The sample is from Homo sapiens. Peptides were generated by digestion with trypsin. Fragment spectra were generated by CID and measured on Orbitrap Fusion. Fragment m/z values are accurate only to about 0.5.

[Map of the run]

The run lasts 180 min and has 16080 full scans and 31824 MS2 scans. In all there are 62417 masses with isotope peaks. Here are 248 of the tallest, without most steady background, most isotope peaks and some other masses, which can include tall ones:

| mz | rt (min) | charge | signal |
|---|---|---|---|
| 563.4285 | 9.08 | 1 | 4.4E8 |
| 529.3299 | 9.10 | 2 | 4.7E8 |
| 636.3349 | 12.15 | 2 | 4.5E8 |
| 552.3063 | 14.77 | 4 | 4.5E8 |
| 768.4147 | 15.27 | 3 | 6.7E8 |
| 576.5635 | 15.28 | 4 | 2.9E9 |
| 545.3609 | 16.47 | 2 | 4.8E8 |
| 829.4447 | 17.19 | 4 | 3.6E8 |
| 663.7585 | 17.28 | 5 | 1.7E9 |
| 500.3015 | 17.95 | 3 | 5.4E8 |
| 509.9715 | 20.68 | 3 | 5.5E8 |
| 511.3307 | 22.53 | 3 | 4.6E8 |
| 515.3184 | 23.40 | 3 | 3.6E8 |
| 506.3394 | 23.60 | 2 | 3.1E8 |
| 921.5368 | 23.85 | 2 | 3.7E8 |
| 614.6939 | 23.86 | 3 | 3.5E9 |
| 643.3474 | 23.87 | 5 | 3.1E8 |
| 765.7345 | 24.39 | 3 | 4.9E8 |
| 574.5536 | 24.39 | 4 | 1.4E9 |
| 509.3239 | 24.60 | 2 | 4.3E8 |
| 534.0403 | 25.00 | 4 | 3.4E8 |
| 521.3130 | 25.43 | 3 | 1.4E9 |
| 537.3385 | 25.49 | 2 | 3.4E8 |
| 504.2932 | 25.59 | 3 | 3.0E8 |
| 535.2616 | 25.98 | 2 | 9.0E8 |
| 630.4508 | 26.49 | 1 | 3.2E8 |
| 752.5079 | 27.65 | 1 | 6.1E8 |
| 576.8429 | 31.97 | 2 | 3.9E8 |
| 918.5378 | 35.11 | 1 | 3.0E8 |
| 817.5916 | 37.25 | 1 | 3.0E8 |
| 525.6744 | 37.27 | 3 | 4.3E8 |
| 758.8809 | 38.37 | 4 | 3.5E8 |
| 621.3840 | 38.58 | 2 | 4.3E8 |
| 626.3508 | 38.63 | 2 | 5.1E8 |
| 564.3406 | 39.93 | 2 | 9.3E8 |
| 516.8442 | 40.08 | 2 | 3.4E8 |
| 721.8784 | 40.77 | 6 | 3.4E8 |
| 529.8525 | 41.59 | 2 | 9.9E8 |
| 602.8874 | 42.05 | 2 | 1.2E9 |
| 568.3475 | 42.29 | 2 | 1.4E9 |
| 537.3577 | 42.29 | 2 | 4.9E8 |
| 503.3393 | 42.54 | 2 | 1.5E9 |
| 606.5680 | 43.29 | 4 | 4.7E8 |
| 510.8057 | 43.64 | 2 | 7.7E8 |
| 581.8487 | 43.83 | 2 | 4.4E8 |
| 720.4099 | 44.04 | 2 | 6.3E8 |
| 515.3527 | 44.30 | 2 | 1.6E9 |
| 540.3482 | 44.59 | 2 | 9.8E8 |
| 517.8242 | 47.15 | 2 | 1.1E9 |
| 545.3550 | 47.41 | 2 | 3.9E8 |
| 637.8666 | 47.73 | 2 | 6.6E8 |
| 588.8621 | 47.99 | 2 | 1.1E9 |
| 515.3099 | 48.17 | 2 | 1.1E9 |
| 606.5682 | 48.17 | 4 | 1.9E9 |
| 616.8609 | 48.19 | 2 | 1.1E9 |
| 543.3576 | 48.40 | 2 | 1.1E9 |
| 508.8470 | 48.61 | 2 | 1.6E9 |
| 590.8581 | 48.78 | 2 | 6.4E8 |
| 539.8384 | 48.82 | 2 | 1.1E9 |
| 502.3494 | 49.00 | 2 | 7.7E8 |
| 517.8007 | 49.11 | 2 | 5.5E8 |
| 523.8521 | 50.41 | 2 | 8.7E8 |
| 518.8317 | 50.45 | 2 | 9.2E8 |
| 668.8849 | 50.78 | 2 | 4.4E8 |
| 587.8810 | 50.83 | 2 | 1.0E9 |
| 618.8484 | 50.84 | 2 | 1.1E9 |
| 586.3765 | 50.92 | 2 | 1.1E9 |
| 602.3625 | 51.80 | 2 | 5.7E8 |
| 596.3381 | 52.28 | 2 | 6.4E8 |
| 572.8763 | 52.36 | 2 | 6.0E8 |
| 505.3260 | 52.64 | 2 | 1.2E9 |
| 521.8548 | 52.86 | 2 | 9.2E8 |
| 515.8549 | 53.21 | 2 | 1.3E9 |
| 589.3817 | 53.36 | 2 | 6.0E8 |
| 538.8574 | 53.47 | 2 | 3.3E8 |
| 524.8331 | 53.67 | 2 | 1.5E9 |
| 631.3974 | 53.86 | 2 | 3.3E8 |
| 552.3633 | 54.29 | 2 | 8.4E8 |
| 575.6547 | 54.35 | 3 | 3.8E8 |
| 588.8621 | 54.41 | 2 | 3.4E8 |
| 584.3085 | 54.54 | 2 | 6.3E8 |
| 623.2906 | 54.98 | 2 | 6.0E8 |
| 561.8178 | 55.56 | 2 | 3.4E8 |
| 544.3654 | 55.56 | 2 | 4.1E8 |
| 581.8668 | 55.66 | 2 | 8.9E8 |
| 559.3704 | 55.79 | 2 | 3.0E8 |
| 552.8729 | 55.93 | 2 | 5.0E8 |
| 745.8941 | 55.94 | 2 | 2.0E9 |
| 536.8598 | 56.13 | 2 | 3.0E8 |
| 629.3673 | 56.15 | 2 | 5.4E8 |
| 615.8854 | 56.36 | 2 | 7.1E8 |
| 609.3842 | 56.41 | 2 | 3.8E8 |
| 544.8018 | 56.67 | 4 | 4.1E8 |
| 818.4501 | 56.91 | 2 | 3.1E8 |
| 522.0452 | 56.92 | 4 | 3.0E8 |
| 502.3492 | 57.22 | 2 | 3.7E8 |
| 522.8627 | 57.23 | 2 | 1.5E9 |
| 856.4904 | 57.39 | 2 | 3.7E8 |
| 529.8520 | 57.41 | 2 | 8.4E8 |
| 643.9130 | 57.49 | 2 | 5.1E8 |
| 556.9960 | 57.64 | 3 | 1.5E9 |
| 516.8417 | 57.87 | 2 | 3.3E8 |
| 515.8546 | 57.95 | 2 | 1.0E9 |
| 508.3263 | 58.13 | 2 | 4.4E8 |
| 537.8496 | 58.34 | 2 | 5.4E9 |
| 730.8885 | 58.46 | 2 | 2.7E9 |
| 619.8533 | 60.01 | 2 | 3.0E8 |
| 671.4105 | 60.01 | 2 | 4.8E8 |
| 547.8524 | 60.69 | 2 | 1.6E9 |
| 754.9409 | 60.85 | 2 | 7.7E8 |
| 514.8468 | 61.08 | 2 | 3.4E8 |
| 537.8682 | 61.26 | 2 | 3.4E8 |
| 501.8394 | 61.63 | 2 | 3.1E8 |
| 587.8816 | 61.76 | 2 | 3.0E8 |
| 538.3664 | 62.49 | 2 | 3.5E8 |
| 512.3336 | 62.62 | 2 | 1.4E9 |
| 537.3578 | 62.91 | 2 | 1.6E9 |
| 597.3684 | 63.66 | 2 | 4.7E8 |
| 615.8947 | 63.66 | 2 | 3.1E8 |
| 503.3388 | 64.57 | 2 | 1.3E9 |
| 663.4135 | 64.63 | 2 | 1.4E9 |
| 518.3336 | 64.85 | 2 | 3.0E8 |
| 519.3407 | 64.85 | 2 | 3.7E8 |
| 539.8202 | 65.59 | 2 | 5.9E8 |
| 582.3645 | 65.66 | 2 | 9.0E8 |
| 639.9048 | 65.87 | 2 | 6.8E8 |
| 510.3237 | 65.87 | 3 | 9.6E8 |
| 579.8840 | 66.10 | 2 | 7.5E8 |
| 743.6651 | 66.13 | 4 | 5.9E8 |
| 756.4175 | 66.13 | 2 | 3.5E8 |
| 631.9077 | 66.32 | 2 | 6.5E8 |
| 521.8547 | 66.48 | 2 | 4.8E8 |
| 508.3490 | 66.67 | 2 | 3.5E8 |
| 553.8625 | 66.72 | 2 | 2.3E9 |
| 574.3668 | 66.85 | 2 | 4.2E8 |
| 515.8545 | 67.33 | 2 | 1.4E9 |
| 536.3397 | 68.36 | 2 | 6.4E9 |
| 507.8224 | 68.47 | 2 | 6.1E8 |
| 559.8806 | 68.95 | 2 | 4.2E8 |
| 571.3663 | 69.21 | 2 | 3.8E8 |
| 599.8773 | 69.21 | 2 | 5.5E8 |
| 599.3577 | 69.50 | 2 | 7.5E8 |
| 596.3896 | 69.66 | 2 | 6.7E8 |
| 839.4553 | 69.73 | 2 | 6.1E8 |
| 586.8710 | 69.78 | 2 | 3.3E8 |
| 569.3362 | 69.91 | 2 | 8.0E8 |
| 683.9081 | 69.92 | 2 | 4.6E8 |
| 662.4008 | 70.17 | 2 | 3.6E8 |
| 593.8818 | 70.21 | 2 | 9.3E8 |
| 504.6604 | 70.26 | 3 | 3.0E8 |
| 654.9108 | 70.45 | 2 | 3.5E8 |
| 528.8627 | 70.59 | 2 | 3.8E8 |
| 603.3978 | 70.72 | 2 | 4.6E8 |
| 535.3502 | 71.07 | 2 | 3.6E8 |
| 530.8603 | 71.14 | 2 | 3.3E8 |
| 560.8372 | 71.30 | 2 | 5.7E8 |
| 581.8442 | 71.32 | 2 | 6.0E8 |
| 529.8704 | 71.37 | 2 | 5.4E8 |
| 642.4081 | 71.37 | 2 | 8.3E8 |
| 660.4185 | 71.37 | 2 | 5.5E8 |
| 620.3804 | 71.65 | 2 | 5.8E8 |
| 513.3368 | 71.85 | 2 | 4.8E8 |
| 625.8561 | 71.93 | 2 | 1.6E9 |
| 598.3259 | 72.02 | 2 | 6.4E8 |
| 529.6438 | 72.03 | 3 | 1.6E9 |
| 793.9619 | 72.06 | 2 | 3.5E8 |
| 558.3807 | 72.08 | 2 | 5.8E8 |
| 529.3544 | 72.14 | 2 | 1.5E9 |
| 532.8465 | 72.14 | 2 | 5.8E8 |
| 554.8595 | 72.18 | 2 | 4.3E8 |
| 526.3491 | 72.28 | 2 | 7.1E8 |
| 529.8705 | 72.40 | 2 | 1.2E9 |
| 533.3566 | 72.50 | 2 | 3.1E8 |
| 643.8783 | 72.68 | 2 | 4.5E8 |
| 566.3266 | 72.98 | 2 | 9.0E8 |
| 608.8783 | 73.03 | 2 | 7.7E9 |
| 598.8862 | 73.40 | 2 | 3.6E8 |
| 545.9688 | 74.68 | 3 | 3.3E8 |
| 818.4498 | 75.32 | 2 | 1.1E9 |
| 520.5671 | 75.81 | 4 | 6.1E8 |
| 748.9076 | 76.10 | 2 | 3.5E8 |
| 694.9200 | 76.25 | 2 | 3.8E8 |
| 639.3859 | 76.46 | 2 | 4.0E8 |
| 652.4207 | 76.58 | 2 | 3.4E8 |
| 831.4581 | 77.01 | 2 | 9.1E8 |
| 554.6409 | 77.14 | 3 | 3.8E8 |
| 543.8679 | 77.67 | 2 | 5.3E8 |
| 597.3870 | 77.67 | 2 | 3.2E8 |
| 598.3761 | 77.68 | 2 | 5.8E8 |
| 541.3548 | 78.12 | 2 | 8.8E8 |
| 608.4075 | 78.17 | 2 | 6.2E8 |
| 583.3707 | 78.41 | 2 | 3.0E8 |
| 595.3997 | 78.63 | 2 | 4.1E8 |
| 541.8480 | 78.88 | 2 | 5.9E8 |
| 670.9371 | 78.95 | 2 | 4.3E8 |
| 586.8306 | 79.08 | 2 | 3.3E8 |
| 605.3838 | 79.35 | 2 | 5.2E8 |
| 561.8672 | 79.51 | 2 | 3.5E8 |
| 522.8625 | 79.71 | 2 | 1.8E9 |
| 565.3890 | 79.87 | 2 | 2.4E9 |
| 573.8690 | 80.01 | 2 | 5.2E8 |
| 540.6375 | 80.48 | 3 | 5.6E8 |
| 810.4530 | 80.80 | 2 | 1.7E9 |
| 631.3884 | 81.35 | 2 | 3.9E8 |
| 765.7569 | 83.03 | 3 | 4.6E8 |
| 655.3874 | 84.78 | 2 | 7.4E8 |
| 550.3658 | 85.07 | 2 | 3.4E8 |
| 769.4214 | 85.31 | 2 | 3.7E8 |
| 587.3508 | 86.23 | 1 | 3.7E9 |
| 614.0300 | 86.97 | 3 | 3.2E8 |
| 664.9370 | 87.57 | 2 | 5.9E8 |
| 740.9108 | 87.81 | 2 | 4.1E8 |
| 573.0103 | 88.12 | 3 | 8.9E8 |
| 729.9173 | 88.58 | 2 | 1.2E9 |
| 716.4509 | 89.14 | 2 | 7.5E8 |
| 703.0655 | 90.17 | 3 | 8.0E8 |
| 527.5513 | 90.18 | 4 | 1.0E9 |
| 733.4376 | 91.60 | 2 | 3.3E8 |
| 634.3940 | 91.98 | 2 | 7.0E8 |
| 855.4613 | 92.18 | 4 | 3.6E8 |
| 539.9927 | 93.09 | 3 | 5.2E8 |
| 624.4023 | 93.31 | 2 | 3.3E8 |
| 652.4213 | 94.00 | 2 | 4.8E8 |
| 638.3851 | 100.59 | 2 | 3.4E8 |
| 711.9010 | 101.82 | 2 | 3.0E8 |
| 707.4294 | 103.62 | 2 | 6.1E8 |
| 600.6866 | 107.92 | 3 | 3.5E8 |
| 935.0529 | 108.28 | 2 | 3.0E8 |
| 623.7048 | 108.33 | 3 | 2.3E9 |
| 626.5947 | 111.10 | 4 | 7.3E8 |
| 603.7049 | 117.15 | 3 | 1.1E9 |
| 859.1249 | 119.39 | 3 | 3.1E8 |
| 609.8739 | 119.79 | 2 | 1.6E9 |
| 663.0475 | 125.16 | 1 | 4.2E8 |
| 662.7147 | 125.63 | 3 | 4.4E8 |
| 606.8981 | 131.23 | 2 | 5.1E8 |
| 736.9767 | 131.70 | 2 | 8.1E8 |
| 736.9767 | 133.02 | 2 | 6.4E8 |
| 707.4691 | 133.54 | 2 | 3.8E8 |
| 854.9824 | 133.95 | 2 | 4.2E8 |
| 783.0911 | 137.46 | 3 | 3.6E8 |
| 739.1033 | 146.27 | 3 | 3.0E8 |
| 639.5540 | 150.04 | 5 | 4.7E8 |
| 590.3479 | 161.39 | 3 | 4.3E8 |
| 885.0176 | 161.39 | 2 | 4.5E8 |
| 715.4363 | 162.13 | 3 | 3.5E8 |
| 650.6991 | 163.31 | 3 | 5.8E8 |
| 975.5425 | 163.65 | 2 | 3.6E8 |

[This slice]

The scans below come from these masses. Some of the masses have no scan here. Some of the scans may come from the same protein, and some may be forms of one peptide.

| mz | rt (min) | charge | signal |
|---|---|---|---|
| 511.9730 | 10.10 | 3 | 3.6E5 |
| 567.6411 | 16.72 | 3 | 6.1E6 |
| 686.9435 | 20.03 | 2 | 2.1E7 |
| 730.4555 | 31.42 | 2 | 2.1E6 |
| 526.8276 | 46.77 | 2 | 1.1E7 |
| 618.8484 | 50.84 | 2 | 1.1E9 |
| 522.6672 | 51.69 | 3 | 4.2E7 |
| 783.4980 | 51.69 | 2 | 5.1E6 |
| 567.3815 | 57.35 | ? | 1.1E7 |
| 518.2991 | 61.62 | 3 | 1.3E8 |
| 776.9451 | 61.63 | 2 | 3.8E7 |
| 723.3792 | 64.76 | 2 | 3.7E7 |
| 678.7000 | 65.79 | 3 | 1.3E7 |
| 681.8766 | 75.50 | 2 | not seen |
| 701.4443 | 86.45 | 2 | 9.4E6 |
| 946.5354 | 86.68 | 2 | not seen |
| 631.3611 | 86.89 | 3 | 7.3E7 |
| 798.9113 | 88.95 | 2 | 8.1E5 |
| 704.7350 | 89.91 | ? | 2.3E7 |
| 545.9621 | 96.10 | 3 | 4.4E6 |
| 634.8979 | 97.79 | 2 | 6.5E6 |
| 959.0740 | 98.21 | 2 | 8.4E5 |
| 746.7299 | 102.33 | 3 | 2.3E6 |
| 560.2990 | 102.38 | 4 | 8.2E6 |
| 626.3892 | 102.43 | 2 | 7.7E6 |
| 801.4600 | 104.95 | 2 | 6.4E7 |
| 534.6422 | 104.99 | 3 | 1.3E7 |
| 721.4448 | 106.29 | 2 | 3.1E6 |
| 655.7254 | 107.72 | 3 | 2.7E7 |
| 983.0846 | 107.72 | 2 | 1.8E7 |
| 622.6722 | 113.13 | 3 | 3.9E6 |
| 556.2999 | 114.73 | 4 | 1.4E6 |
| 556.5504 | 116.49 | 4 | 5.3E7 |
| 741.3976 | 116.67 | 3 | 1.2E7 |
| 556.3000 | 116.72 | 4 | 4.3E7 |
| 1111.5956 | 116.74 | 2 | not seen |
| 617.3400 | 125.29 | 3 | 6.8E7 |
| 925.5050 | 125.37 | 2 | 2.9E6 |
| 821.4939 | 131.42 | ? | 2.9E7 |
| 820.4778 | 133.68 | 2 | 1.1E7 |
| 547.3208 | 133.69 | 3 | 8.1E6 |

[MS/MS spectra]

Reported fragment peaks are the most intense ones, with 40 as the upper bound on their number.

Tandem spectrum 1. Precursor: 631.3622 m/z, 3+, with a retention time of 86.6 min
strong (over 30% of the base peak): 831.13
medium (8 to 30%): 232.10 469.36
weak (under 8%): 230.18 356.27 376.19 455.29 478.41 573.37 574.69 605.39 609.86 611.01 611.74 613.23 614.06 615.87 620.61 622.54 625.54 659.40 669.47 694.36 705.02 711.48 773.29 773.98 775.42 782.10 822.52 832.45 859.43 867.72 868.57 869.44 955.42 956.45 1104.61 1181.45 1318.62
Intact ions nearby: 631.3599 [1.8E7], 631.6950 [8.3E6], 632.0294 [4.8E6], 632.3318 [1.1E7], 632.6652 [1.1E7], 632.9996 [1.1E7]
Sequences that fit:
* (+229.16)-IVIRPEPNLFHDGR (firm)
Fragment ions:
| m/z | ion |
|---|---|
| 831.13 | b12 2+ |
| 232.10 | y2 |
| 469.36 | b6 2+ or y8-H2O 2+ |
| 955.42 | y8 |
| 622.54 | b9-H2O 2+ |
| 705.02 | b10 2+ |
| 625.54 | precursor-H2O 3+ |
| 775.42 | y13 2+ |
| 956.45 | y8 M+1 |
| 711.48 | b4 |

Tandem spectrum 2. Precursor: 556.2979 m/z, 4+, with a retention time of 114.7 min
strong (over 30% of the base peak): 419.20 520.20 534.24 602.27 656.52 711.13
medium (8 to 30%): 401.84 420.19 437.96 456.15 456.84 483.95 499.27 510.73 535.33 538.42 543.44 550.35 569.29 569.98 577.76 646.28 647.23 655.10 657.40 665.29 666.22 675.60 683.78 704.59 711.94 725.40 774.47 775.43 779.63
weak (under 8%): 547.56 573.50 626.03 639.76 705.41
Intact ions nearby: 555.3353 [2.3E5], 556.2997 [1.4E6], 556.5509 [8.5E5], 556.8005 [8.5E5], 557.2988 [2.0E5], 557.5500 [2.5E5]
Sequences that fit:
* (+229.16)-GIVFQHPEIVAHMDLMR (firm)
Fragment ions:
| m/z | ion |
|---|---|
| 656.52 | y11 2+ |
| 602.27 | b14 3+ |
| 711.13 | b11 2+ |
| 520.20 | b12 3+ |
| 534.24 | y4 |
| 419.20 | y3 |
| 774.47 | b5 |
| 665.29 | y5 |
| 675.60 | b10 2+ |
| 646.28 | y16 3+ or b4 |
| 775.43 | b5 M+1 |
| 569.29 | b8 2+ |
| 499.27 | b3 |
| 543.44 | y9 2+ |
| 666.22 | y5 M+1 |
| 420.19 | y3 M+1 |
| 401.84 | y6 2+ |
| 779.63 | b12 2+ |
| 626.03 | b9 2+ |

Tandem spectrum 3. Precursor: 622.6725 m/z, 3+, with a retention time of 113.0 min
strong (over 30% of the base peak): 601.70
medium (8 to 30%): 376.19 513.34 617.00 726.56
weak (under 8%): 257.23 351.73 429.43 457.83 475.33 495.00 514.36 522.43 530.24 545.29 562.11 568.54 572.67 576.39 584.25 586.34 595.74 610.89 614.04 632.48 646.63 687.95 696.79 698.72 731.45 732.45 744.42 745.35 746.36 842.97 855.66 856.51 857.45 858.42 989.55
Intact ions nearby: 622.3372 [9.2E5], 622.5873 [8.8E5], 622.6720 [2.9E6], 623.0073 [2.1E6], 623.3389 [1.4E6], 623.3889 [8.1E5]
Sequences that fit:
* (+229.16)-TLNADLMM(+15.99)FAHK(+229.16) (tentative)
* (+229.16)-TLNADLM(+15.99)MFAHK(+229.16) (tentative)
The fragments leave the site open.
Fragment ions, assuming the first:
| m/z | ion |
|---|---|
| 617.00 | precursor-H2O 3+ |
| 376.19 | y1 |
| 513.34 | y2 |
| 744.42 | b5 |
| 429.43 | b6 2+ |
| 731.45 | y4 |
| 530.24 | a3 |
| 514.36 | y2 M+1 |
| 257.23 | y2 2+ |

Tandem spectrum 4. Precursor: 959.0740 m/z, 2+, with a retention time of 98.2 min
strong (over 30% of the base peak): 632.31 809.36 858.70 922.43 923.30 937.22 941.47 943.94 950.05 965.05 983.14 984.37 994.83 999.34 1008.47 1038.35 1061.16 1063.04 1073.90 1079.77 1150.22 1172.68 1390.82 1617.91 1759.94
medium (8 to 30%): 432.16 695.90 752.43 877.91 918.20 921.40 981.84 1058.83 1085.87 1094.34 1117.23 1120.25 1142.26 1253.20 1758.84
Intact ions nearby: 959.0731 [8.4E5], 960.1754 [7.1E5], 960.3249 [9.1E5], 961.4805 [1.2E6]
Sequences that fit:
* SLVNLGGSK(+229.16)SISISVAR (firm)
Fragment ions:
| m/z | ion |
|---|---|
| 1390.82 | y12 |
| 809.36 | y14 2+ |
| 632.31 | y6 |
| 1172.68 | b10 |
| 950.05 | precursor-H2O 2+ |
| 1617.91 | y14 |
| 1085.87 | b9 |
| 432.16 | y4 |
| 695.90 | y12 2+ |
| 752.43 | y13 2+ |

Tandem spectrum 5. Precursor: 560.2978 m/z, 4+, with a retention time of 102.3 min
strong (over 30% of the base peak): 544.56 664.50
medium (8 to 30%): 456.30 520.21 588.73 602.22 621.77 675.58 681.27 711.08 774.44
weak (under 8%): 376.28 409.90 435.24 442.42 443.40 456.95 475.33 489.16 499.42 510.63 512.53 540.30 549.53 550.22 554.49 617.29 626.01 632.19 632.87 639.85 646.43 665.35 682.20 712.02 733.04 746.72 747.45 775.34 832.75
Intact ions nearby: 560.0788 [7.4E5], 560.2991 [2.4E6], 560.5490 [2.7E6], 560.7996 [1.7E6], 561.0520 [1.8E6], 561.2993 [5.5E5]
Against scan 2, this peptide measures about 16.00 Da heavier. Shared peaks include scan 2's b3, b5, b9 2+, b10 2+, b11 2+, b12 3+ and b14 3+. Shifted by that mass, divided by the ion's charge: scan 2's y3 to 435.24, y4 to 550.22, y5 to 681.27, y11 2+ to 664.50.
Sequences that fit:
* (+229.16)-GIVFQHPEIVAHMDLM(+15.99)R (good)
Fragment ions:
| m/z | ion |
|---|---|
| 664.50 | y11 2+ |
| 711.08 | b11 2+ |
| 520.21 | b12 3+ |
| 774.44 | b5 |
| 456.30 | b6 2+ |
| 602.22 | b14 3+ |
| 681.27 | y5 |
| 675.58 | b10 2+ |
| 550.22 | y4 |
| 733.04 | y12 2+ |
| 775.34 | b5 M+1 |
| 499.42 | b3 |
| 682.20 | y5 M+1 |
| 626.01 | b9 2+ |
| 435.24 | y3 |
| 646.43 | b4 |

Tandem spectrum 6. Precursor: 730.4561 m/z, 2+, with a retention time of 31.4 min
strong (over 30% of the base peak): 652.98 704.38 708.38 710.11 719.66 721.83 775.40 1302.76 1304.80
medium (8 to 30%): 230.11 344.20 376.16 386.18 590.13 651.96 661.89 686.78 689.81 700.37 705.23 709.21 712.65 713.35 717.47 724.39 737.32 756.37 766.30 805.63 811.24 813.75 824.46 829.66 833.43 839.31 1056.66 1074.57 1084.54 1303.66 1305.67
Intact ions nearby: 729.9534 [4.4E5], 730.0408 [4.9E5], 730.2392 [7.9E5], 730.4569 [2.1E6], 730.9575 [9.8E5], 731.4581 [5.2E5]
Sequences that fit:
* (+229.16)-RQIENTLK(+229.16) (firm)
Fragment ions:
| m/z | ion |
|---|---|
| 721.83 | precursor-H2O 2+ |
| 704.38 | y4 |
| 756.37 | b4 |
| 1074.57 | y7 |
| 376.16 | y1 |
| 1084.54 | b7 |
| 386.18 | b1 |
| 705.23 | y4 M+1 |
| 833.43 | y5 |

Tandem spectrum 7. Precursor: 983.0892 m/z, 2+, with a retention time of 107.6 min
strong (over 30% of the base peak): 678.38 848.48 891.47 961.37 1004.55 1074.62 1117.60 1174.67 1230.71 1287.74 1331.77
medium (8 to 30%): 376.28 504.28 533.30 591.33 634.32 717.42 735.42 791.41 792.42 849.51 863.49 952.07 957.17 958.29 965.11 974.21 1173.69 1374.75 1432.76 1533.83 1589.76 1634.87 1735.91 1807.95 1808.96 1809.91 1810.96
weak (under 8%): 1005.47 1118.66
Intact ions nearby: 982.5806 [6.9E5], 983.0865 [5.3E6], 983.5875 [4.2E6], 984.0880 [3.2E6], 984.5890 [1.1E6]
Sequences that fit:
* (+229.16)-TTTTTGVLLGISSQK(+229.16) (firm)
Fragment ions:
| m/z | ion |
|---|---|
| 848.48 | y6 |
| 961.37 | y7 |
| 1117.60 | b9 |
| 1074.62 | y8 |
| 891.47 | b7 |
| 1004.55 | b8 |
| 678.38 | y4 |
| 1230.71 | y10 |
| 1331.77 | y11 |
| 1287.74 | b11 |
| 1174.67 | b10 |
| 792.42 | b6 |
| 1432.76 | y12 |
| 974.21 | precursor-H2O 2+ |
| 591.33 | y3 |
| 735.42 | b5 |
| 634.32 | b4 |
| 791.41 | y5 |
| 1533.83 | y13 |
| 1634.87 | y14 |
| 1173.69 | y9 |
| 1374.75 | b12 |
| 863.49 | a7 |
| 376.28 | y1 |
| 533.30 | b3 |
| 1589.76 | b14 |
| 849.51 | y6 M+1 |
| 717.42 | b5-H2O or y12 2+ |
| 504.28 | y2 |
| 1005.47 | b8 M+1 |
| 1118.66 | b9 M+1 |

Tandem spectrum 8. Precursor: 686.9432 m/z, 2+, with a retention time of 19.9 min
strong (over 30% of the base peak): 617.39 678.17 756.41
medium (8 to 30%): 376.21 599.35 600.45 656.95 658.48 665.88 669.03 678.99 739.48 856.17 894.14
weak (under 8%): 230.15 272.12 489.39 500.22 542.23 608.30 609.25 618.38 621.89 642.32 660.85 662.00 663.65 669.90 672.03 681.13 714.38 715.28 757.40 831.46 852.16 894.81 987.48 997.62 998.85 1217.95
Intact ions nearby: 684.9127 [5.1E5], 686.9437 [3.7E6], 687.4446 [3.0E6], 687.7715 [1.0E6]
Sequences that fit:
* (+229.16)-RRVDQLK(+229.16) (firm)
Fragment ions:
| m/z | ion |
|---|---|
| 678.17 | precursor-H2O 2+ |
| 617.39 | y3 |
| 756.41 | b4 |
| 739.48 | b4-NH3 |
| 600.45 | y3-NH3 |
| 376.21 | y1 |
| 599.35 | y3-H2O |
| 757.40 | b4 M+1 |
| 714.38 | y4-H2O |
| 618.38 | y3 M+1 |
| 997.62 | b6 |
| 831.46 | y5 |
| 489.39 | y2 |
| 542.23 | b2 |
| 987.48 | y6 |

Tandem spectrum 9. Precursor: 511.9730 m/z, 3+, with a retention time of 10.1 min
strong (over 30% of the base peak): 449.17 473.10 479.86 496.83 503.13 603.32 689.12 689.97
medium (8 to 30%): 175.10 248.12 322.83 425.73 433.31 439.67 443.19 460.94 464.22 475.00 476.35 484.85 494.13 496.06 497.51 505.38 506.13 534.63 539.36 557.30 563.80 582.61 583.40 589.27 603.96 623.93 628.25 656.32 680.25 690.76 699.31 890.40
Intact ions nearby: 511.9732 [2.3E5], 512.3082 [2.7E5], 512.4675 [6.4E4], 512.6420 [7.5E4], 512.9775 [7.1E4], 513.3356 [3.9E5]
Sequences that fit:
* (+229.16)-GK(+229.16)PHAQQPGR (firm)
Fragment ions:
| m/z | ion |
|---|---|
| 603.32 | b7 2+ |
| 506.13 | precursor-H2O 3+ |
| 322.83 | b2 2+ |
| 680.25 | b9 2+ |
| 539.36 | b6 2+ |
| 890.40 | y8 |
| 656.32 | y6 |
| 175.10 | y1 |

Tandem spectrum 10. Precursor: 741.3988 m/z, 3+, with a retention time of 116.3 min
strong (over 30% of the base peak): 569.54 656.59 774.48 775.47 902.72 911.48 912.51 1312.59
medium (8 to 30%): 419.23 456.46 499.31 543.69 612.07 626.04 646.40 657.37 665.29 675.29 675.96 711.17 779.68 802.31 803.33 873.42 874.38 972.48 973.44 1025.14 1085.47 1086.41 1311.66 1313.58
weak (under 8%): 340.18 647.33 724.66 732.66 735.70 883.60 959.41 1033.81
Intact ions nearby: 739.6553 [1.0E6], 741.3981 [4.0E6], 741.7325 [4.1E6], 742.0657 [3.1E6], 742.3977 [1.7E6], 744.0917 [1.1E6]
Same neutral mass as scan 2, in a different charge state, but 2 min later. The peaks in common include scan 2's b9 2+, b10 2+, b11 2+, b12 2+, y3, y5, y9 2+ and y11 2+.
Sequences that fit:
* (+229.16)-GIVFQHPEIVAHMDLMR (firm)
Fragment ions:
| m/z | ion |
|---|---|
| 656.59 | y11 2+ |
| 774.48 | b5 |
| 911.48 | b6 |
| 569.54 | b8 2+ |
| 902.72 | b14 2+ |
| 912.51 | b6 M+1 |
| 775.47 | b5 M+1 |
| 626.04 | b9 2+ |
| 1311.66 | y11 |
| 711.17 | b11 2+ |
| 873.42 | y7 |
| 802.31 | y6 |
| 456.46 | b6 2+ |
| 419.23 | y3 |
| 972.48 | y8 |
| 874.38 | y7 M+1 |
| 1085.47 | y9 |
| 803.33 | y6 M+1 |
| 973.44 | y8 M+1 |
| 1086.41 | y9 M+1 |
| 499.31 | b3 |
| 675.29 | b10 2+ |
| 665.29 | y5 |
| 646.40 | b4 |
| 543.69 | y9 2+ |
| 779.68 | b12 2+ |
| 735.70 | precursor-H2O 3+ |
| 883.60 | a6 |
| 724.66 | y12 2+ |

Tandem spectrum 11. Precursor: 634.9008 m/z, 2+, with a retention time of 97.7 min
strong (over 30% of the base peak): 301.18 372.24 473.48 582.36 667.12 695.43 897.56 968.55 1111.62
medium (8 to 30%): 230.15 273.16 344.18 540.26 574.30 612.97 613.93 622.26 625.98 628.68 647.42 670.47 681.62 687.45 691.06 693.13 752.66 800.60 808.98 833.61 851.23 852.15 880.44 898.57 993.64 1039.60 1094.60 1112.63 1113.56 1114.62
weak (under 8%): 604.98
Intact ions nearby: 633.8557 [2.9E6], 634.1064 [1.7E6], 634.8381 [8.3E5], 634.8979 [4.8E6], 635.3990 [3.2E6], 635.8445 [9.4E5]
Sequences that fit:
* (+229.16)-AAPLIGQLTR (firm)
Fragment ions:
| m/z | ion |
|---|---|
| 897.56 | y8 |
| 372.24 | b2 |
| 301.18 | b1 |
| 968.55 | y9 |
| 582.36 | b4 |
| 695.43 | b5 |
| 625.98 | precursor-H2O 2+ |
| 880.44 | b7 |
| 574.30 | y5 |
| 344.18 | a2 |
| 898.57 | y8 M+1 |
| 1094.60 | b9 |
| 273.16 | a1 |
| 687.45 | y6 |
| 993.64 | b8 |
| 800.60 | y7 |

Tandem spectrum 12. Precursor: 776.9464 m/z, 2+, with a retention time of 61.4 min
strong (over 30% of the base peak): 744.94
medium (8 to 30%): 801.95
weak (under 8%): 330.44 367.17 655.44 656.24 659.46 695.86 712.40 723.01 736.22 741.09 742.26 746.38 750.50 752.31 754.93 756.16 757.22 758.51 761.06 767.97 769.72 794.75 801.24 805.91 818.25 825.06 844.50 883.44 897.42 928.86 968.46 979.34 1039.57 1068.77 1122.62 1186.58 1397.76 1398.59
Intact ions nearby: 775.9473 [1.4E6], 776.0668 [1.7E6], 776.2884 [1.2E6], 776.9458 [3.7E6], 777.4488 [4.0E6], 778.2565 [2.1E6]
Sequences that fit:
* (+229.16)-HM(+15.99)AAPLIGQLTR (good)
Fragment ions:
| m/z | ion |
|---|---|
| 897.42 | y8 |
| 736.22 | b5-NH3 |
| 1186.58 | y11 |
| 767.97 | precursor-H2O 2+ |
| 968.46 | y9 |

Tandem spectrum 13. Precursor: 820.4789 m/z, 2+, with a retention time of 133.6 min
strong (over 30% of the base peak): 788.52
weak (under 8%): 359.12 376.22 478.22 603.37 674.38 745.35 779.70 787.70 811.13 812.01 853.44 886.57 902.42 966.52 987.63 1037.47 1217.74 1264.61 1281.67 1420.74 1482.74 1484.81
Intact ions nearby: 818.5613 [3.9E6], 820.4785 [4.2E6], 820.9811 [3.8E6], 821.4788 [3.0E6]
Sequences that fit:
* (+229.16)-EFM(+15.99)TVLANLK(+229.16) (firm)
Fragment ions:
| m/z | ion |
|---|---|
| 674.38 | y4 |
| 603.37 | y3 |
| 376.22 | y1 |
| 853.44 | b5 |
| 1037.47 | b7 |
| 966.52 | b6 |
| 478.22 | a2 |

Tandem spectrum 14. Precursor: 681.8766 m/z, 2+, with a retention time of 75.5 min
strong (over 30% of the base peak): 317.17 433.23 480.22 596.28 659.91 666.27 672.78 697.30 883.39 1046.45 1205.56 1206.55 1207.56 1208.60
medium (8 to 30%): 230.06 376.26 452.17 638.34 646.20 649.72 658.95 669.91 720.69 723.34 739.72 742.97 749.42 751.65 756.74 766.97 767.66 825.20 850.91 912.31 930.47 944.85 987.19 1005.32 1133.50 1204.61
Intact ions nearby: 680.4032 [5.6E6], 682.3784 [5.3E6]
Sequences that fit:
* (+229.16)-SYWTYGK(+229.16) (firm)
Fragment ions:
| m/z | ion |
|---|---|
| 697.30 | y4 |
| 672.78 | precursor-H2O 2+ |
| 666.27 | b3 |
| 883.39 | y5 |
| 433.23 | y2 |
| 596.28 | y3 |
| 1046.45 | y6 |
| 317.17 | b1 |
| 480.22 | b2 |
| 452.17 | a2 |
| 638.34 | a3 |
| 912.31 | b5-H2O |
| 376.26 | y1 |
| 930.47 | b5 |

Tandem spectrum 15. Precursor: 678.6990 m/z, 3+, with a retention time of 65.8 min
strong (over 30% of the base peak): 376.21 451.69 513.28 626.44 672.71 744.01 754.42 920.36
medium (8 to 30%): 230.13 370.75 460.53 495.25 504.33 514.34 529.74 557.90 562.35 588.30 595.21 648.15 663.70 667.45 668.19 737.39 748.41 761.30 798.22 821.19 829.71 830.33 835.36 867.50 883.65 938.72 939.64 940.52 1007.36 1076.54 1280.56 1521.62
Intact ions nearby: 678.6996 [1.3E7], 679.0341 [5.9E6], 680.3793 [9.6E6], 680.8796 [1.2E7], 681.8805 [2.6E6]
Sequences that fit:
* (+229.16)-GTTVC(+57.02)TASC(+57.02)LQLHK(+229.16) (firm)
Fragment ions:
| m/z | ion |
|---|---|
| 513.28 | y2 |
| 451.69 | b7-H2O 2+ |
| 626.44 | y3 |
| 376.21 | y1 |
| 672.71 | precursor-H2O 3+ |
| 754.42 | y4 |
| 920.36 | b7 |
| 829.71 | b13 2+ |
| 588.30 | b4 |
| 761.30 | b12 2+ |
| 867.50 | y5 |
| 514.34 | y2 M+1 |
| 1521.62 | b12 |
| 1007.36 | b8 |
| 557.90 | y7 2+ |
| 460.53 | b7 2+ |
| 1280.56 | b10 |
| 495.25 | y2-H2O or b8-H2O 2+ |
| 748.41 | b5 |
| 737.39 | y4-NH3 |
| 504.33 | b8 2+ |

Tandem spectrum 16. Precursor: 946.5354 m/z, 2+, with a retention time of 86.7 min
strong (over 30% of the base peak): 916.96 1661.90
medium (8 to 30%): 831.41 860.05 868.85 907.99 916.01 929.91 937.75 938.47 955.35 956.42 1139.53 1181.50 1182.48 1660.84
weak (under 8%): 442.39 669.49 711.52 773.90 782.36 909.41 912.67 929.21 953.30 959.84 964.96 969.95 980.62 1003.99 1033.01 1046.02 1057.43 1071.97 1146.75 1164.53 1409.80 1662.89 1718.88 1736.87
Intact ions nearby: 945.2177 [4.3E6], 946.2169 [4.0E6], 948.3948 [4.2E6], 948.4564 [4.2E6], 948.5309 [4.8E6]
Same neutral mass as scan 1, at another charge and at about the same time. Recurring here: scan 1's b4, b12 2+ and y8.
Sequences that fit:
* (+229.16)-IVIRPEPNLFHDGR (good)
Fragment ions:
| m/z | ion |
|---|---|
| 955.35 | y8 |
| 1660.84 | b12 |
| 956.42 | y8 M+1 |
| 831.41 | b12 2+ |
| 1181.50 | y10 |
| 711.52 | b4 |
| 442.39 | b2 |
| 909.41 | a6 |
| 1164.53 | y10-NH3 |
| 669.49 | y11 2+ |

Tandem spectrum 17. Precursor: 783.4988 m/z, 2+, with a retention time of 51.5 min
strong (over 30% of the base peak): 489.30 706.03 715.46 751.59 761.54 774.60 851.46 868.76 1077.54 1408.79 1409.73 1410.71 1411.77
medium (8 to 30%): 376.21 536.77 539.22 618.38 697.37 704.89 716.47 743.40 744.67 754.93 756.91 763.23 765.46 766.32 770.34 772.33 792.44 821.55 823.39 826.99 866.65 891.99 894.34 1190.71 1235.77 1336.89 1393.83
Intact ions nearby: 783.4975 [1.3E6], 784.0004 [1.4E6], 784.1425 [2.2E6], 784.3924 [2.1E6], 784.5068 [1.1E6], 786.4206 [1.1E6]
Sequences that fit:
* (+229.16)-TYK(+229.16)PEIK(+229.16) (firm)
Fragment ions:
| m/z | ion |
|---|---|
| 715.46 | y4 |
| 851.46 | b3 |
| 489.30 | y2 |
| 774.60 | precursor-H2O 2+ |
| 1077.54 | b5 |
| 823.39 | a3 |
| 1190.71 | b6 |
| 618.38 | y3 |
| 536.77 | y5 2+ |
| 376.21 | y1 |
| 716.47 | y4 M+1 |
| 697.37 | y4-H2O |
| 1235.77 | y6 |

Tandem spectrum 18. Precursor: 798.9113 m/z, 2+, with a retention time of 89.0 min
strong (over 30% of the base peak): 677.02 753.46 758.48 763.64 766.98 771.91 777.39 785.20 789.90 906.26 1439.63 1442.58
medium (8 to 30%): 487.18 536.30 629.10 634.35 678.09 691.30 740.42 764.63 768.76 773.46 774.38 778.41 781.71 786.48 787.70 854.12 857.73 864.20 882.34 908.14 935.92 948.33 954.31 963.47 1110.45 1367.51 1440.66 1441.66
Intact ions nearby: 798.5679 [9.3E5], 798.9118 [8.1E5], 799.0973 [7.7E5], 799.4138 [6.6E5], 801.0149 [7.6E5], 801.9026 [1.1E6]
Sequences that fit:
* (+229.16)-PC(+57.02)FGPC(+57.02)IC(+57.02)K(+229.16) (firm)
Fragment ions:
| m/z | ion |
|---|---|
| 789.90 | precursor-H2O 2+ |
| 906.26 | y5 |
| 963.47 | y6 |
| 536.30 | y2 |
| 634.35 | b3 |
| 948.33 | b6 |
| 691.30 | b4 |
| 1110.45 | y7 |
| 487.18 | b2 |

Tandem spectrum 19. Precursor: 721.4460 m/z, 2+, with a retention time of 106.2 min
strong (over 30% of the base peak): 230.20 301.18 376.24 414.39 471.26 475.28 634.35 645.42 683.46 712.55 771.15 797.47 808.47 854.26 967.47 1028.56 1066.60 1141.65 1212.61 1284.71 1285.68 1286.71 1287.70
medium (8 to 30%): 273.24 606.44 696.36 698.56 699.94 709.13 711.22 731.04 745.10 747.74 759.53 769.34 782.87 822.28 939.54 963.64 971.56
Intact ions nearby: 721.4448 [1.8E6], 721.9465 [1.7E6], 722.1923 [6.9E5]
Sequences that fit:
* (+229.16)-ALGYYGIVK(+229.16) (firm)
Fragment ions:
| m/z | ion |
|---|---|
| 376.24 | y1 |
| 645.42 | y4 |
| 1028.56 | y7 |
| 967.47 | b7 |
| 634.35 | b4 |
| 1066.60 | b8 |
| 808.47 | y5 |
| 1141.65 | y8 |
| 797.47 | b5 |
| 475.28 | y2 |
| 414.39 | b2 |
| 301.18 | b1 |
| 712.55 | precursor-H2O 2+ |
| 471.26 | b3 |
| 971.56 | y6 |
| 273.24 | a1 |
| 939.54 | a7 |
| 769.34 | a5 |
| 606.44 | a4 |

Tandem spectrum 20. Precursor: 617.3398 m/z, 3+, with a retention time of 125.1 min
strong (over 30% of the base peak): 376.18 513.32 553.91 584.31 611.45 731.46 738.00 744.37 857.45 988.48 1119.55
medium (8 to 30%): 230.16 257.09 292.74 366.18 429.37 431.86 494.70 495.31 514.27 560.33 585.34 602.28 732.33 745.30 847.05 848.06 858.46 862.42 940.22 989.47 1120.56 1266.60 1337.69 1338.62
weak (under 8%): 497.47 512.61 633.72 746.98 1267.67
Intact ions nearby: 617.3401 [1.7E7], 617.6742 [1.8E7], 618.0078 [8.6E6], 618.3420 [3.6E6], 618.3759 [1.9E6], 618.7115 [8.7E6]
Sequences that fit:
* (+229.16)-TLNADLMMFAHK(+229.16) (firm)
Fragment ions:
| m/z | ion |
|---|---|
| 513.32 | y2 |
| 857.45 | b6 |
| 376.18 | y1 |
| 988.48 | b7 |
| 584.31 | y3 |
| 553.91 | y7 2+ |
| 744.37 | b5 |
| 731.46 | y4 |
| 1119.55 | b8 |
| 738.00 | b11 2+ |
| 257.09 | y2 2+ |
| 494.70 | b7 2+ |
| 429.37 | b6 2+ |
| 431.86 | y5 2+ or y9 3+ |
| 858.46 | b6 M+1 |
| 1337.69 | b10 |
| 989.47 | b7 M+1 |
| 560.33 | b8 2+ |
| 862.42 | y5 |
| 585.34 | y3 M+1 |
| 366.18 | y4 2+ |
| 1120.56 | b8 M+1 |
| 1266.60 | b9 |
| 732.33 | y4 M+1 |
| 745.30 | b5 M+1 |
| 514.27 | y2 M+1 |
| 1338.62 | b10 M+1 |
| 602.28 | y8-H2O 2+ |
| 292.74 | y3 2+ |
| 633.72 | b9 2+ |
| 497.47 | y6 2+ |
| 1267.67 | b9 M+1 |

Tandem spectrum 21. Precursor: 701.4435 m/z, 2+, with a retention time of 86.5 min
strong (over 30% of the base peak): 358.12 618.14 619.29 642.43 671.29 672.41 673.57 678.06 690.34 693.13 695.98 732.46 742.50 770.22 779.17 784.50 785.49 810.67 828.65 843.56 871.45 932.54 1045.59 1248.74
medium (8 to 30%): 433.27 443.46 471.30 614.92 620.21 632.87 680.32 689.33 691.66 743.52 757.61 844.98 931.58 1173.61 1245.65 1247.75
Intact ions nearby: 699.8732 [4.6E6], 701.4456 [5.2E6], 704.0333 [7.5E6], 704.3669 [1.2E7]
Sequences that fit:
* (+229.16)-QISLIGQGK(+229.16) (firm)
Fragment ions:
| m/z | ion |
|---|---|
| 618.14 | y4 |
| 784.50 | b5 |
| 358.12 | b1 |
| 671.29 | b4 |
| 471.30 | b2 |
| 443.46 | a2 |
| 931.58 | y7 |
| 433.27 | y2 |

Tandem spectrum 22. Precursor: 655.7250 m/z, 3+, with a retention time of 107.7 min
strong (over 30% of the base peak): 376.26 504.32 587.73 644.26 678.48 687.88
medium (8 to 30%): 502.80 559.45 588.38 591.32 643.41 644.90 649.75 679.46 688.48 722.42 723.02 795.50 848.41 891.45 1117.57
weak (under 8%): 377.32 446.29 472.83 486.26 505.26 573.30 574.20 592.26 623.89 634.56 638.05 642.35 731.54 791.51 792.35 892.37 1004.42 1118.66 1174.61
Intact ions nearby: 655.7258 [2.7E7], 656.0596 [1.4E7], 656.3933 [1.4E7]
Same neutral mass as scan 7, in a different charge state and at about the same time. Recurring here: scan 7's b9, b10, y1, y2, y3, y4, y5 and y6.
Sequences that fit:
* (+229.16)-TTTTTGVLLGISSQK(+229.16) (firm)
Fragment ions:
| m/z | ion |
|---|---|
| 644.26 | b11 2+ |
| 687.88 | b12 2+ |
| 587.73 | b10 2+ or y9 2+ |
| 678.48 | y4 |
| 504.32 | y2 |
| 376.26 | y1 |
| 722.42 | b13-H2O 2+ |
| 559.45 | b9 2+ |
| 591.32 | y3 |
| 649.75 | precursor-H2O 3+ |
| 502.80 | b8 2+ |
| 795.50 | b14 2+ |
| 848.41 | y6 |
| 679.46 | y4 M+1 |
| 891.45 | b7 |
| 1117.57 | b9 |
| 791.51 | y5 |
| 731.54 | b13 2+ |
| 377.32 | y1 M+1 |
| 592.26 | y3 M+1 |
| 1004.42 | b8 |
| 1174.61 | b10 |
| 1118.66 | b9 M+1 |
| 446.29 | b7 2+ |
| 892.37 | b7 M+1 |
| 573.30 | y3-H2O |
| 486.26 | y2-H2O |

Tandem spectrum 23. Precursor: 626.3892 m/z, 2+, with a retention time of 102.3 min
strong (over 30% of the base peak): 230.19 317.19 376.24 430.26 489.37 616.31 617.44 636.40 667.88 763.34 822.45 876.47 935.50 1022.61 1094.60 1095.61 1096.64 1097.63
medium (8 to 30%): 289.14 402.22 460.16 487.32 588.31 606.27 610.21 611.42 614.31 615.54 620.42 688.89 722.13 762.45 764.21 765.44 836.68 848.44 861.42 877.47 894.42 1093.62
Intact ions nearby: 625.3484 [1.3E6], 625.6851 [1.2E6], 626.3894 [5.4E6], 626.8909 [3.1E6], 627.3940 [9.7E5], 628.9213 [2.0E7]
Sequences that fit:
* (+229.16)-SLGEFIK(+229.16) (firm)
Fragment ions:
| m/z | ion |
|---|---|
| 617.44 | precursor-H2O 2+ |
| 376.24 | y1 |
| 636.40 | y3 |
| 616.31 | b4 |
| 822.45 | y5 |
| 876.47 | b6 |
| 763.34 | b5 |
| 935.50 | y6 |
| 317.19 | b1 |
| 489.37 | y2 |
| 430.26 | b2 |
| 487.32 | b3 |
| 765.44 | y4 |
| 588.31 | a4 |
| 402.22 | a2 |
| 877.47 | b6 M+1 |
| 289.14 | a1 |
| 848.44 | a6 |
| 764.21 | b5 M+1 |

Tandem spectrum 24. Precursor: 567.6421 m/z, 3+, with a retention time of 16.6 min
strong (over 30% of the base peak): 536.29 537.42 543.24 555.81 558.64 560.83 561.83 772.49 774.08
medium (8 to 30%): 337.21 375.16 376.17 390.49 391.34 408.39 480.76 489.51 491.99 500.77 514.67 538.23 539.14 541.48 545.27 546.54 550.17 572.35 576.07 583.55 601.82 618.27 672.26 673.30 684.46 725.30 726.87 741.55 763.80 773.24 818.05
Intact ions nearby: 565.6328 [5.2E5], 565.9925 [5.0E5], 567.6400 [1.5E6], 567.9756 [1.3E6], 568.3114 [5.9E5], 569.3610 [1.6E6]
Sequences that fit:
* (+229.16)-RGLAPGSC(+57.02)HC(+57.02)K(+229.16) (firm)
Fragment ions:
| m/z | ion |
|---|---|
| 561.83 | precursor-H2O 3+ |
| 537.42 | y7 2+ |
| 536.29 | y2 |
| 583.55 | b9 2+ |
| 673.30 | y3 |
| 376.17 | y1 |
| 514.67 | b8 2+ |
| 489.51 | y6 2+ |

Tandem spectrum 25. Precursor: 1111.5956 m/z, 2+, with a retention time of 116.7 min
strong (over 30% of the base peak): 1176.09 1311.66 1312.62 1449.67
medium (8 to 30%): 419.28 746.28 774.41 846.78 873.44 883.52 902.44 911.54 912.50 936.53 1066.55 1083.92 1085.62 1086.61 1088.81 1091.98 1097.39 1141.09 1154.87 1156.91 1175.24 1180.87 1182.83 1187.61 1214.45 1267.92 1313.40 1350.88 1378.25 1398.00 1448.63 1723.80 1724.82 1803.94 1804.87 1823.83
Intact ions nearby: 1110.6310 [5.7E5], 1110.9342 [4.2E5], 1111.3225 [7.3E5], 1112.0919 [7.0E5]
The same neutral mass as scan 10, in a different charge state and at about the same time. The peaks in common include that scan's b5, b6, b14 2+, y3, y7, y9 and y11.
Sequences that fit:
* (+229.16)-GIVFQHPEIVAHMDLMR (good)
Fragment ions:
| m/z | ion |
|---|---|
| 1311.66 | y11 |
| 911.54 | b6 |
| 1085.62 | y9 |
| 774.41 | b5 |
| 1448.63 | y12 |
| 1804.87 | y15-H2O |
| 883.52 | a6 |
| 1214.45 | y10 |
| 419.28 | y3 |
| 1803.94 | b14 |
| 1086.61 | y9 M+1 |
| 1723.80 | y14 |
| 873.44 | y7 |
| 902.44 | b14 2+ |

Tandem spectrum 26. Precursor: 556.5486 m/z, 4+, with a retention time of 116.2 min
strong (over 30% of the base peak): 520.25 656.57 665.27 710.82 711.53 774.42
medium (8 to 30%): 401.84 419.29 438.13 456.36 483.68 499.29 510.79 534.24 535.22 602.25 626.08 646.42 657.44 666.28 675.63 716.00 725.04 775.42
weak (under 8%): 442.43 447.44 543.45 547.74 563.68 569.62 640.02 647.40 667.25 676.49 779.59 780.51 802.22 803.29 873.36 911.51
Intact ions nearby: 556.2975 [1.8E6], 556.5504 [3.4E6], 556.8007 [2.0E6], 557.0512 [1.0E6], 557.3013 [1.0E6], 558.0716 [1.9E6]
Sequences that fit:
* (+229.16)-GIVFQHPEIVAHMDLMR with an M+1 precursor (good)
Fragment ions:
| m/z | ion |
|---|---|
| 656.57 | y11 2+ |
| 520.25 | b12 3+ |
| 665.27 | y5 |
| 774.42 | b5 |
| 710.82 | b11 2+ |
| 456.36 | b6 2+ |
| 602.25 | b14 3+ or y15-H2O 3+ |
| 534.24 | y4 |
| 675.63 | b10 2+ |
| 438.13 | y11 3+ |
| 775.42 | b5 M+1 |
| 666.28 | y5 M+1 |
| 499.29 | b3 |
| 401.84 | y6 2+ |
| 626.08 | b9 2+ |
| 419.29 | y3 |
| 483.68 | y12 3+ |
| 725.04 | y12 2+ |
| 646.42 | b4 |
| 535.22 | y4 M+1 |
| 716.00 | y12-H2O 2+ |
| 543.45 | y9 2+ |
| 779.59 | b12 2+ |
| 802.22 | y6 |
| 873.36 | y7 |
| 911.51 | b6 |

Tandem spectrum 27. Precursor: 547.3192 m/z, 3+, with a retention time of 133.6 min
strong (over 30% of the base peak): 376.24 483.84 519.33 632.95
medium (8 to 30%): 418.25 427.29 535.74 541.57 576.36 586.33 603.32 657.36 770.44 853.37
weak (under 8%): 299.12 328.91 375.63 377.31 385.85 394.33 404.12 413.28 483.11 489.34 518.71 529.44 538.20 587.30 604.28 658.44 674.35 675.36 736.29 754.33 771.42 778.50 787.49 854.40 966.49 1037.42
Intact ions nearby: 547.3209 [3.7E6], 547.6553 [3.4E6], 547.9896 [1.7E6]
The same neutral mass as scan 13, in a different charge state and at about the same time. Recurring here: scan 13's b5, b6, y1, y3 and y4.
Sequences that fit:
* (+229.16)-EFM(+15.99)TVLANLK(+229.16) (firm)
Fragment ions:
| m/z | ion |
|---|---|
| 632.95 | b9 2+ |
| 483.84 | b6 2+ |
| 519.33 | b7 2+ |
| 376.24 | y1 |
| 603.32 | y3 |
| 427.29 | b5 2+ |
| 576.36 | b8 2+ |
| 541.57 | precursor-H2O 3+ |
| 657.36 | y4-NH3 |
| 853.37 | b5 |
| 586.33 | y3-NH3 |
| 418.25 | b5-H2O 2+ |
| 770.44 | y5-NH3 |
| 489.34 | y2 |
| 674.35 | y4 |
| 787.49 | y5 |
| 604.28 | y3 M+1 |
| 377.31 | y1 M+1 |
| 854.40 | b5 M+1 |
| 394.33 | y5 2+ |
| 771.42 | y5-NH3 M+1 |
| 966.49 | b6 |
| 658.44 | y4-NH3 M+1 |
| 587.30 | y3-NH3 M+1 |
| 754.33 | b4 |
| 675.36 | y4 M+1 |

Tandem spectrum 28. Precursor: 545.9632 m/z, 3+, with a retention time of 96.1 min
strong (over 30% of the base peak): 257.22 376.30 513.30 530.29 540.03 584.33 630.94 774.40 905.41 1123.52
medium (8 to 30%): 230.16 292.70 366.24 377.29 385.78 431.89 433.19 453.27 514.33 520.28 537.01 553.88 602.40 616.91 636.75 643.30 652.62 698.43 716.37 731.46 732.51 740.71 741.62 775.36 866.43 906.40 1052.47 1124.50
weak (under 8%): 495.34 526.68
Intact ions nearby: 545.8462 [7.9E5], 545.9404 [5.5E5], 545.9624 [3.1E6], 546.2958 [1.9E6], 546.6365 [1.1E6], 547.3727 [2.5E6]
Against scan 20, this peptide measures about 214.13 Da lighter. The peaks in common include scan 20's y1, y2, y2 2+, y3, y3 2+, y4, y4 2+ and y7 2+. Shifted by that mass, divided by the ion's charge: scan 20's b5 to 530.29 (b3 here), b6 to 643.30 (b4 here), b7 to 774.40 (b5 here), b8 to 905.41 (b6 here), b8 2+ to 453.27 (b6 2+ here).
Sequences that fit:
* (+229.16)-NADLMMFAHK(+229.16) (firm)
Fragment ions:
| m/z | ion |
|---|---|
| 540.03 | precursor-H2O 3+ |
| 513.30 | y2 |
| 376.30 | y1 |
| 774.40 | b5 |
| 257.22 | y2 2+ |
| 905.41 | b6 |
| 584.33 | y3 |
| 630.94 | b9 2+ |
| 530.29 | b3 |
| 1123.52 | b8 |
| 553.88 | y7 2+ |
| 366.24 | y4 2+ |
| 643.30 | b4 |
| 431.89 | y5 2+ |
| 731.46 | y4 |
| 906.40 | b6 M+1 |
| 292.70 | y3 2+ |
| 453.27 | b6 2+ |
| 514.33 | y2 M+1 |
| 1052.47 | b7 |
| 775.36 | b5 M+1 |
| 377.29 | y1 M+1 |
| 602.40 | y8-H2O 2+ |
| 732.51 | y4 M+1 |
| 1124.50 | b8 M+1 |
| 526.68 | b7 2+ |
| 495.34 | y2-H2O |

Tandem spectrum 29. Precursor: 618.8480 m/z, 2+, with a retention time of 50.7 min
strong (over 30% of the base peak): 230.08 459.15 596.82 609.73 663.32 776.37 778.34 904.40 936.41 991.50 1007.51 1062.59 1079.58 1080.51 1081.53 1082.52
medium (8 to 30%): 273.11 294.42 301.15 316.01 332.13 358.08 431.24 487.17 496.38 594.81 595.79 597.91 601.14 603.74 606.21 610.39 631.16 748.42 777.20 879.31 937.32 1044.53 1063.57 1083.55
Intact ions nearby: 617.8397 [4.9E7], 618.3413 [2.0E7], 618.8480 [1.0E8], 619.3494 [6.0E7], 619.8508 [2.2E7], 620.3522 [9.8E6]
Sequences that fit:
* (+229.16)-AGTFGLQSAR (firm)
Fragment ions:
| m/z | ion |
|---|---|
| 609.73 | precursor-H2O 2+ |
| 663.32 | b5 |
| 904.40 | b7 |
| 936.41 | y9 |
| 776.37 | b6 |
| 778.34 | y7 |
| 1062.59 | b9 |
| 991.50 | b8 |
| 459.15 | b3 |
| 879.31 | y8 |
| 606.21 | b4 |
| 631.16 | y6 |
| 301.15 | b1 |
| 273.11 | a1 |
| 358.08 | b2 |
| 748.42 | a6 |
| 1044.53 | b9-H2O |
| 1063.57 | b9 M+1 |
| 777.20 | b6 M+1 |
| 431.24 | a3 |
| 937.32 | y9 M+1 |
| 316.01 | y6 2+ or y3-NH3 |

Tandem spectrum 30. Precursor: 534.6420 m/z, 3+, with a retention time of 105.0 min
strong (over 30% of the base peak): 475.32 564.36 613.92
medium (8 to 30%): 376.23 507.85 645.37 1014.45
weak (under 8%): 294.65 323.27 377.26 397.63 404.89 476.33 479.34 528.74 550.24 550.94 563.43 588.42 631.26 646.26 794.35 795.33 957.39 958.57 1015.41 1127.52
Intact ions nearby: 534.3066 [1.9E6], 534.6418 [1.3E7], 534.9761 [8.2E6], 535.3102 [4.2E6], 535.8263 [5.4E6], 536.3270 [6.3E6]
Against scan 19, this peptide measures about 160.03 Da heavier. Recurring here: scan 19's y1, y2 and y4. Shifted by that mass: scan 19's b3 to 631.26 (b4 here), b4 to 794.35 (b5 here), b5 to 957.39 (b6 here), b7 to 1127.52 (b8 here).
Sequences that fit:
* (+229.16)-C(+57.02)ALGYYGIVK(+229.16) (firm)
Fragment ions:
| m/z | ion |
|---|---|
| 564.36 | b8 2+ |
| 613.92 | b9 2+ |
| 475.32 | y2 |
| 376.23 | y1 |
| 1014.45 | b7 |
| 507.85 | b7 2+ |
| 645.37 | y4 |
| 794.35 | b5 |
| 479.34 | b6 2+ |
| 528.74 | precursor-H2O 3+ |
| 1015.41 | b7 M+1 |
| 476.33 | y2 M+1 |
| 588.42 | y3 |
| 957.39 | b6 |
| 404.89 | y5 2+ |
| 795.33 | b5 M+1 |
| 377.26 | y1 M+1 |
| 646.26 | y4 M+1 |
| 631.26 | b4 |
| 958.57 | b6 M+1 |
| 1127.52 | b8 |

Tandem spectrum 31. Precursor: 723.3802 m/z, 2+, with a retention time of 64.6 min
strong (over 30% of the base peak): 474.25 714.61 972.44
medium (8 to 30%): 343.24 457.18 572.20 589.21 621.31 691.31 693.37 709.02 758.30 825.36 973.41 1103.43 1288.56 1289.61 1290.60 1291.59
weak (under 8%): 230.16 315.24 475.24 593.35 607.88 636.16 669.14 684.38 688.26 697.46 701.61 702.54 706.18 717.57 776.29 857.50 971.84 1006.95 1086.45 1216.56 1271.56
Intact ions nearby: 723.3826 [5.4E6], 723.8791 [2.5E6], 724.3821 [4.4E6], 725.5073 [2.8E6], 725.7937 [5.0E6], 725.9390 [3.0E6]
Sequences that fit:
* (+229.16)-LMFHVDNGAGR (firm)
Fragment ions:
| m/z | ion |
|---|---|
| 474.25 | b2 or y5 |
| 972.44 | y9 |
| 714.61 | precursor-H2O 2+ |
| 1103.43 | y10 |
| 825.36 | y8 |
| 621.31 | b3 |
| 758.30 | b4 |
| 343.24 | b1 |
| 572.20 | y6-NH3 or b8 2+ |
| 973.41 | y9 M+1 |
| 457.18 | y5-NH3 or b2-NH3 |
| 589.21 | y6 |
| 857.50 | b5 |
| 688.26 | y7 |
| 1271.56 | b10 |
| 315.24 | a1 |
| 607.88 | b9 2+ |
| 593.35 | a3 |

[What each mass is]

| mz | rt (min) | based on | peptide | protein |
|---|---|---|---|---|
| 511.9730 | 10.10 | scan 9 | (+229.16)-GK(+229.16)PHAQQPGR | GPR158 |
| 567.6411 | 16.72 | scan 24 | (+229.16)-RGLAPGSC(+57.02)HC(+57.02)K(+229.16) | LAMA2 |
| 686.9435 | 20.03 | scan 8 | (+229.16)-RRVDQLK(+229.16) | KRT1 (or a close relative), a contaminant |
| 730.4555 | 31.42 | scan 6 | (+229.16)-RQIENTLK(+229.16) | LAMA2 |
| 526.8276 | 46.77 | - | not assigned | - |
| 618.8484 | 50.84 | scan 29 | (+229.16)-AGTFGLQSAR | LAMA2 |
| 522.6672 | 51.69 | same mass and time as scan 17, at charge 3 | (+229.16)-TYK(+229.16)PEIK(+229.16) | LAMA2 |
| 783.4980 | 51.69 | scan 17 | (+229.16)-TYK(+229.16)PEIK(+229.16) | LAMA2 |
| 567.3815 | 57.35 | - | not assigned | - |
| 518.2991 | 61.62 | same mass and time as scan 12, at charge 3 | (+229.16)-HM(+15.99)AAPLIGQLTR | LAMA2 |
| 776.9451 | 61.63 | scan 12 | (+229.16)-HM(+15.99)AAPLIGQLTR | LAMA2 |
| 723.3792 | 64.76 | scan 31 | (+229.16)-LMFHVDNGAGR | LAMA2 |
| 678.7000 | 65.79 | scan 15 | (+229.16)-GTTVC(+57.02)TASC(+57.02)LQLHK(+229.16) | DIP2B |
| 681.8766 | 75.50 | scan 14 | (+229.16)-SYWTYGK(+229.16) | LAMA2 |
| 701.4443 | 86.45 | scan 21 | (+229.16)-QISLIGQGK(+229.16) | GPR158 |
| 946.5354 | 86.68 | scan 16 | (+229.16)-IVIRPEPNLFHDGR | LAMA2 |
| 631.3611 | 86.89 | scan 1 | (+229.16)-IVIRPEPNLFHDGR | LAMA2 |
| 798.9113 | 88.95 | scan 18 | (+229.16)-PC(+57.02)FGPC(+57.02)IC(+57.02)K(+229.16) | LAMA2 |
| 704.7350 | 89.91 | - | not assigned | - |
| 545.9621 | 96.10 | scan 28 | (+229.16)-NADLMMFAHK(+229.16) | LAMA2 |
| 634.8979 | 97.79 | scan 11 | (+229.16)-AAPLIGQLTR | LAMA2 |
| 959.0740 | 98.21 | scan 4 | SLVNLGGSK(+229.16)SISISVAR | KRT1 (or a close relative), a contaminant |
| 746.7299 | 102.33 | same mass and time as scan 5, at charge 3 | (+229.16)-GIVFQHPEIVAHMDLM(+15.99)R | LAMA2 |
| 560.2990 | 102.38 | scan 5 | (+229.16)-GIVFQHPEIVAHMDLM(+15.99)R | LAMA2 |
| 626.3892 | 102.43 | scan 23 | (+229.16)-SLGEFIK(+229.16) | LAMA2 |
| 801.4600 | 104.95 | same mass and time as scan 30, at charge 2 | (+229.16)-C(+57.02)ALGYYGIVK(+229.16) | LAMA2 |
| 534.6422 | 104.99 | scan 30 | (+229.16)-C(+57.02)ALGYYGIVK(+229.16) | LAMA2 |
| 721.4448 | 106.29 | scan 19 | (+229.16)-ALGYYGIVK(+229.16) | LAMA2 |
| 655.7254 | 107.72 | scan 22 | (+229.16)-TTTTTGVLLGISSQK(+229.16) | LAMA2 |
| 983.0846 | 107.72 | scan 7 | (+229.16)-TTTTTGVLLGISSQK(+229.16) | LAMA2 |
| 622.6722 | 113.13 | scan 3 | (+229.16)-TLNADLMM(+15.99)FAHK(+229.16) (site uncertain) | LAMA2 |
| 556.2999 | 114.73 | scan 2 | (+229.16)-GIVFQHPEIVAHMDLMR | LAMA2 |
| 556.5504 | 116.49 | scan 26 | (+229.16)-GIVFQHPEIVAHMDLMR with an M+1 precursor | LAMA2 |
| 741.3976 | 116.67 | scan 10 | (+229.16)-GIVFQHPEIVAHMDLMR | LAMA2 |
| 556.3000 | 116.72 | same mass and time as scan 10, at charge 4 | (+229.16)-GIVFQHPEIVAHMDLMR | LAMA2 |
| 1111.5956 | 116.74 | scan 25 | (+229.16)-GIVFQHPEIVAHMDLMR | LAMA2 |
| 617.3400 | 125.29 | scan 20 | (+229.16)-TLNADLMMFAHK(+229.16) | LAMA2 |
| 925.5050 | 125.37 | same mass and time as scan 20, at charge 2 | (+229.16)-TLNADLMMFAHK(+229.16) | LAMA2 |
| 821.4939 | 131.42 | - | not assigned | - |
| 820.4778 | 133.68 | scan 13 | (+229.16)-EFM(+15.99)TVLANLK(+229.16) | LAMA2 |
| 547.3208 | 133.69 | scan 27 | (+229.16)-EFM(+15.99)TVLANLK(+229.16) | LAMA2 |

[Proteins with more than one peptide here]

- Scans 1, 2, 3, 5, 6, 7, 10, 11, 12, 13, 14, 16, 17, 18, 19, 20, 22, 23, 24, 25, 26, 27, 28, 29, 30 and 31: 18 peptides of Laminin subunit alpha-2 (LAMA2, P24043). These scans cover residues 250-261, 435-445, 481-489, 530-536, 673-682, 953-962, 1209-1225, 1290-1301, 1451-1460, 1677-1683, 1826-1833, 2157-2163, 2609-2622, 2970-2984 and 2997-3007 of its 3122 residues.
- Scans 4 and 8: 2 peptides of Keratin, type II cytoskeletal 1 (KRT1, P04264), a common contaminant. These scans cover residues 66-82 and 240-246 of its 644 residues.
- Scans 9 and 21: 2 peptides of Metabotropic glycine receptor (GPR158, Q5T848). These scans cover residues 42-51 and 555-563 of its 1215 residues.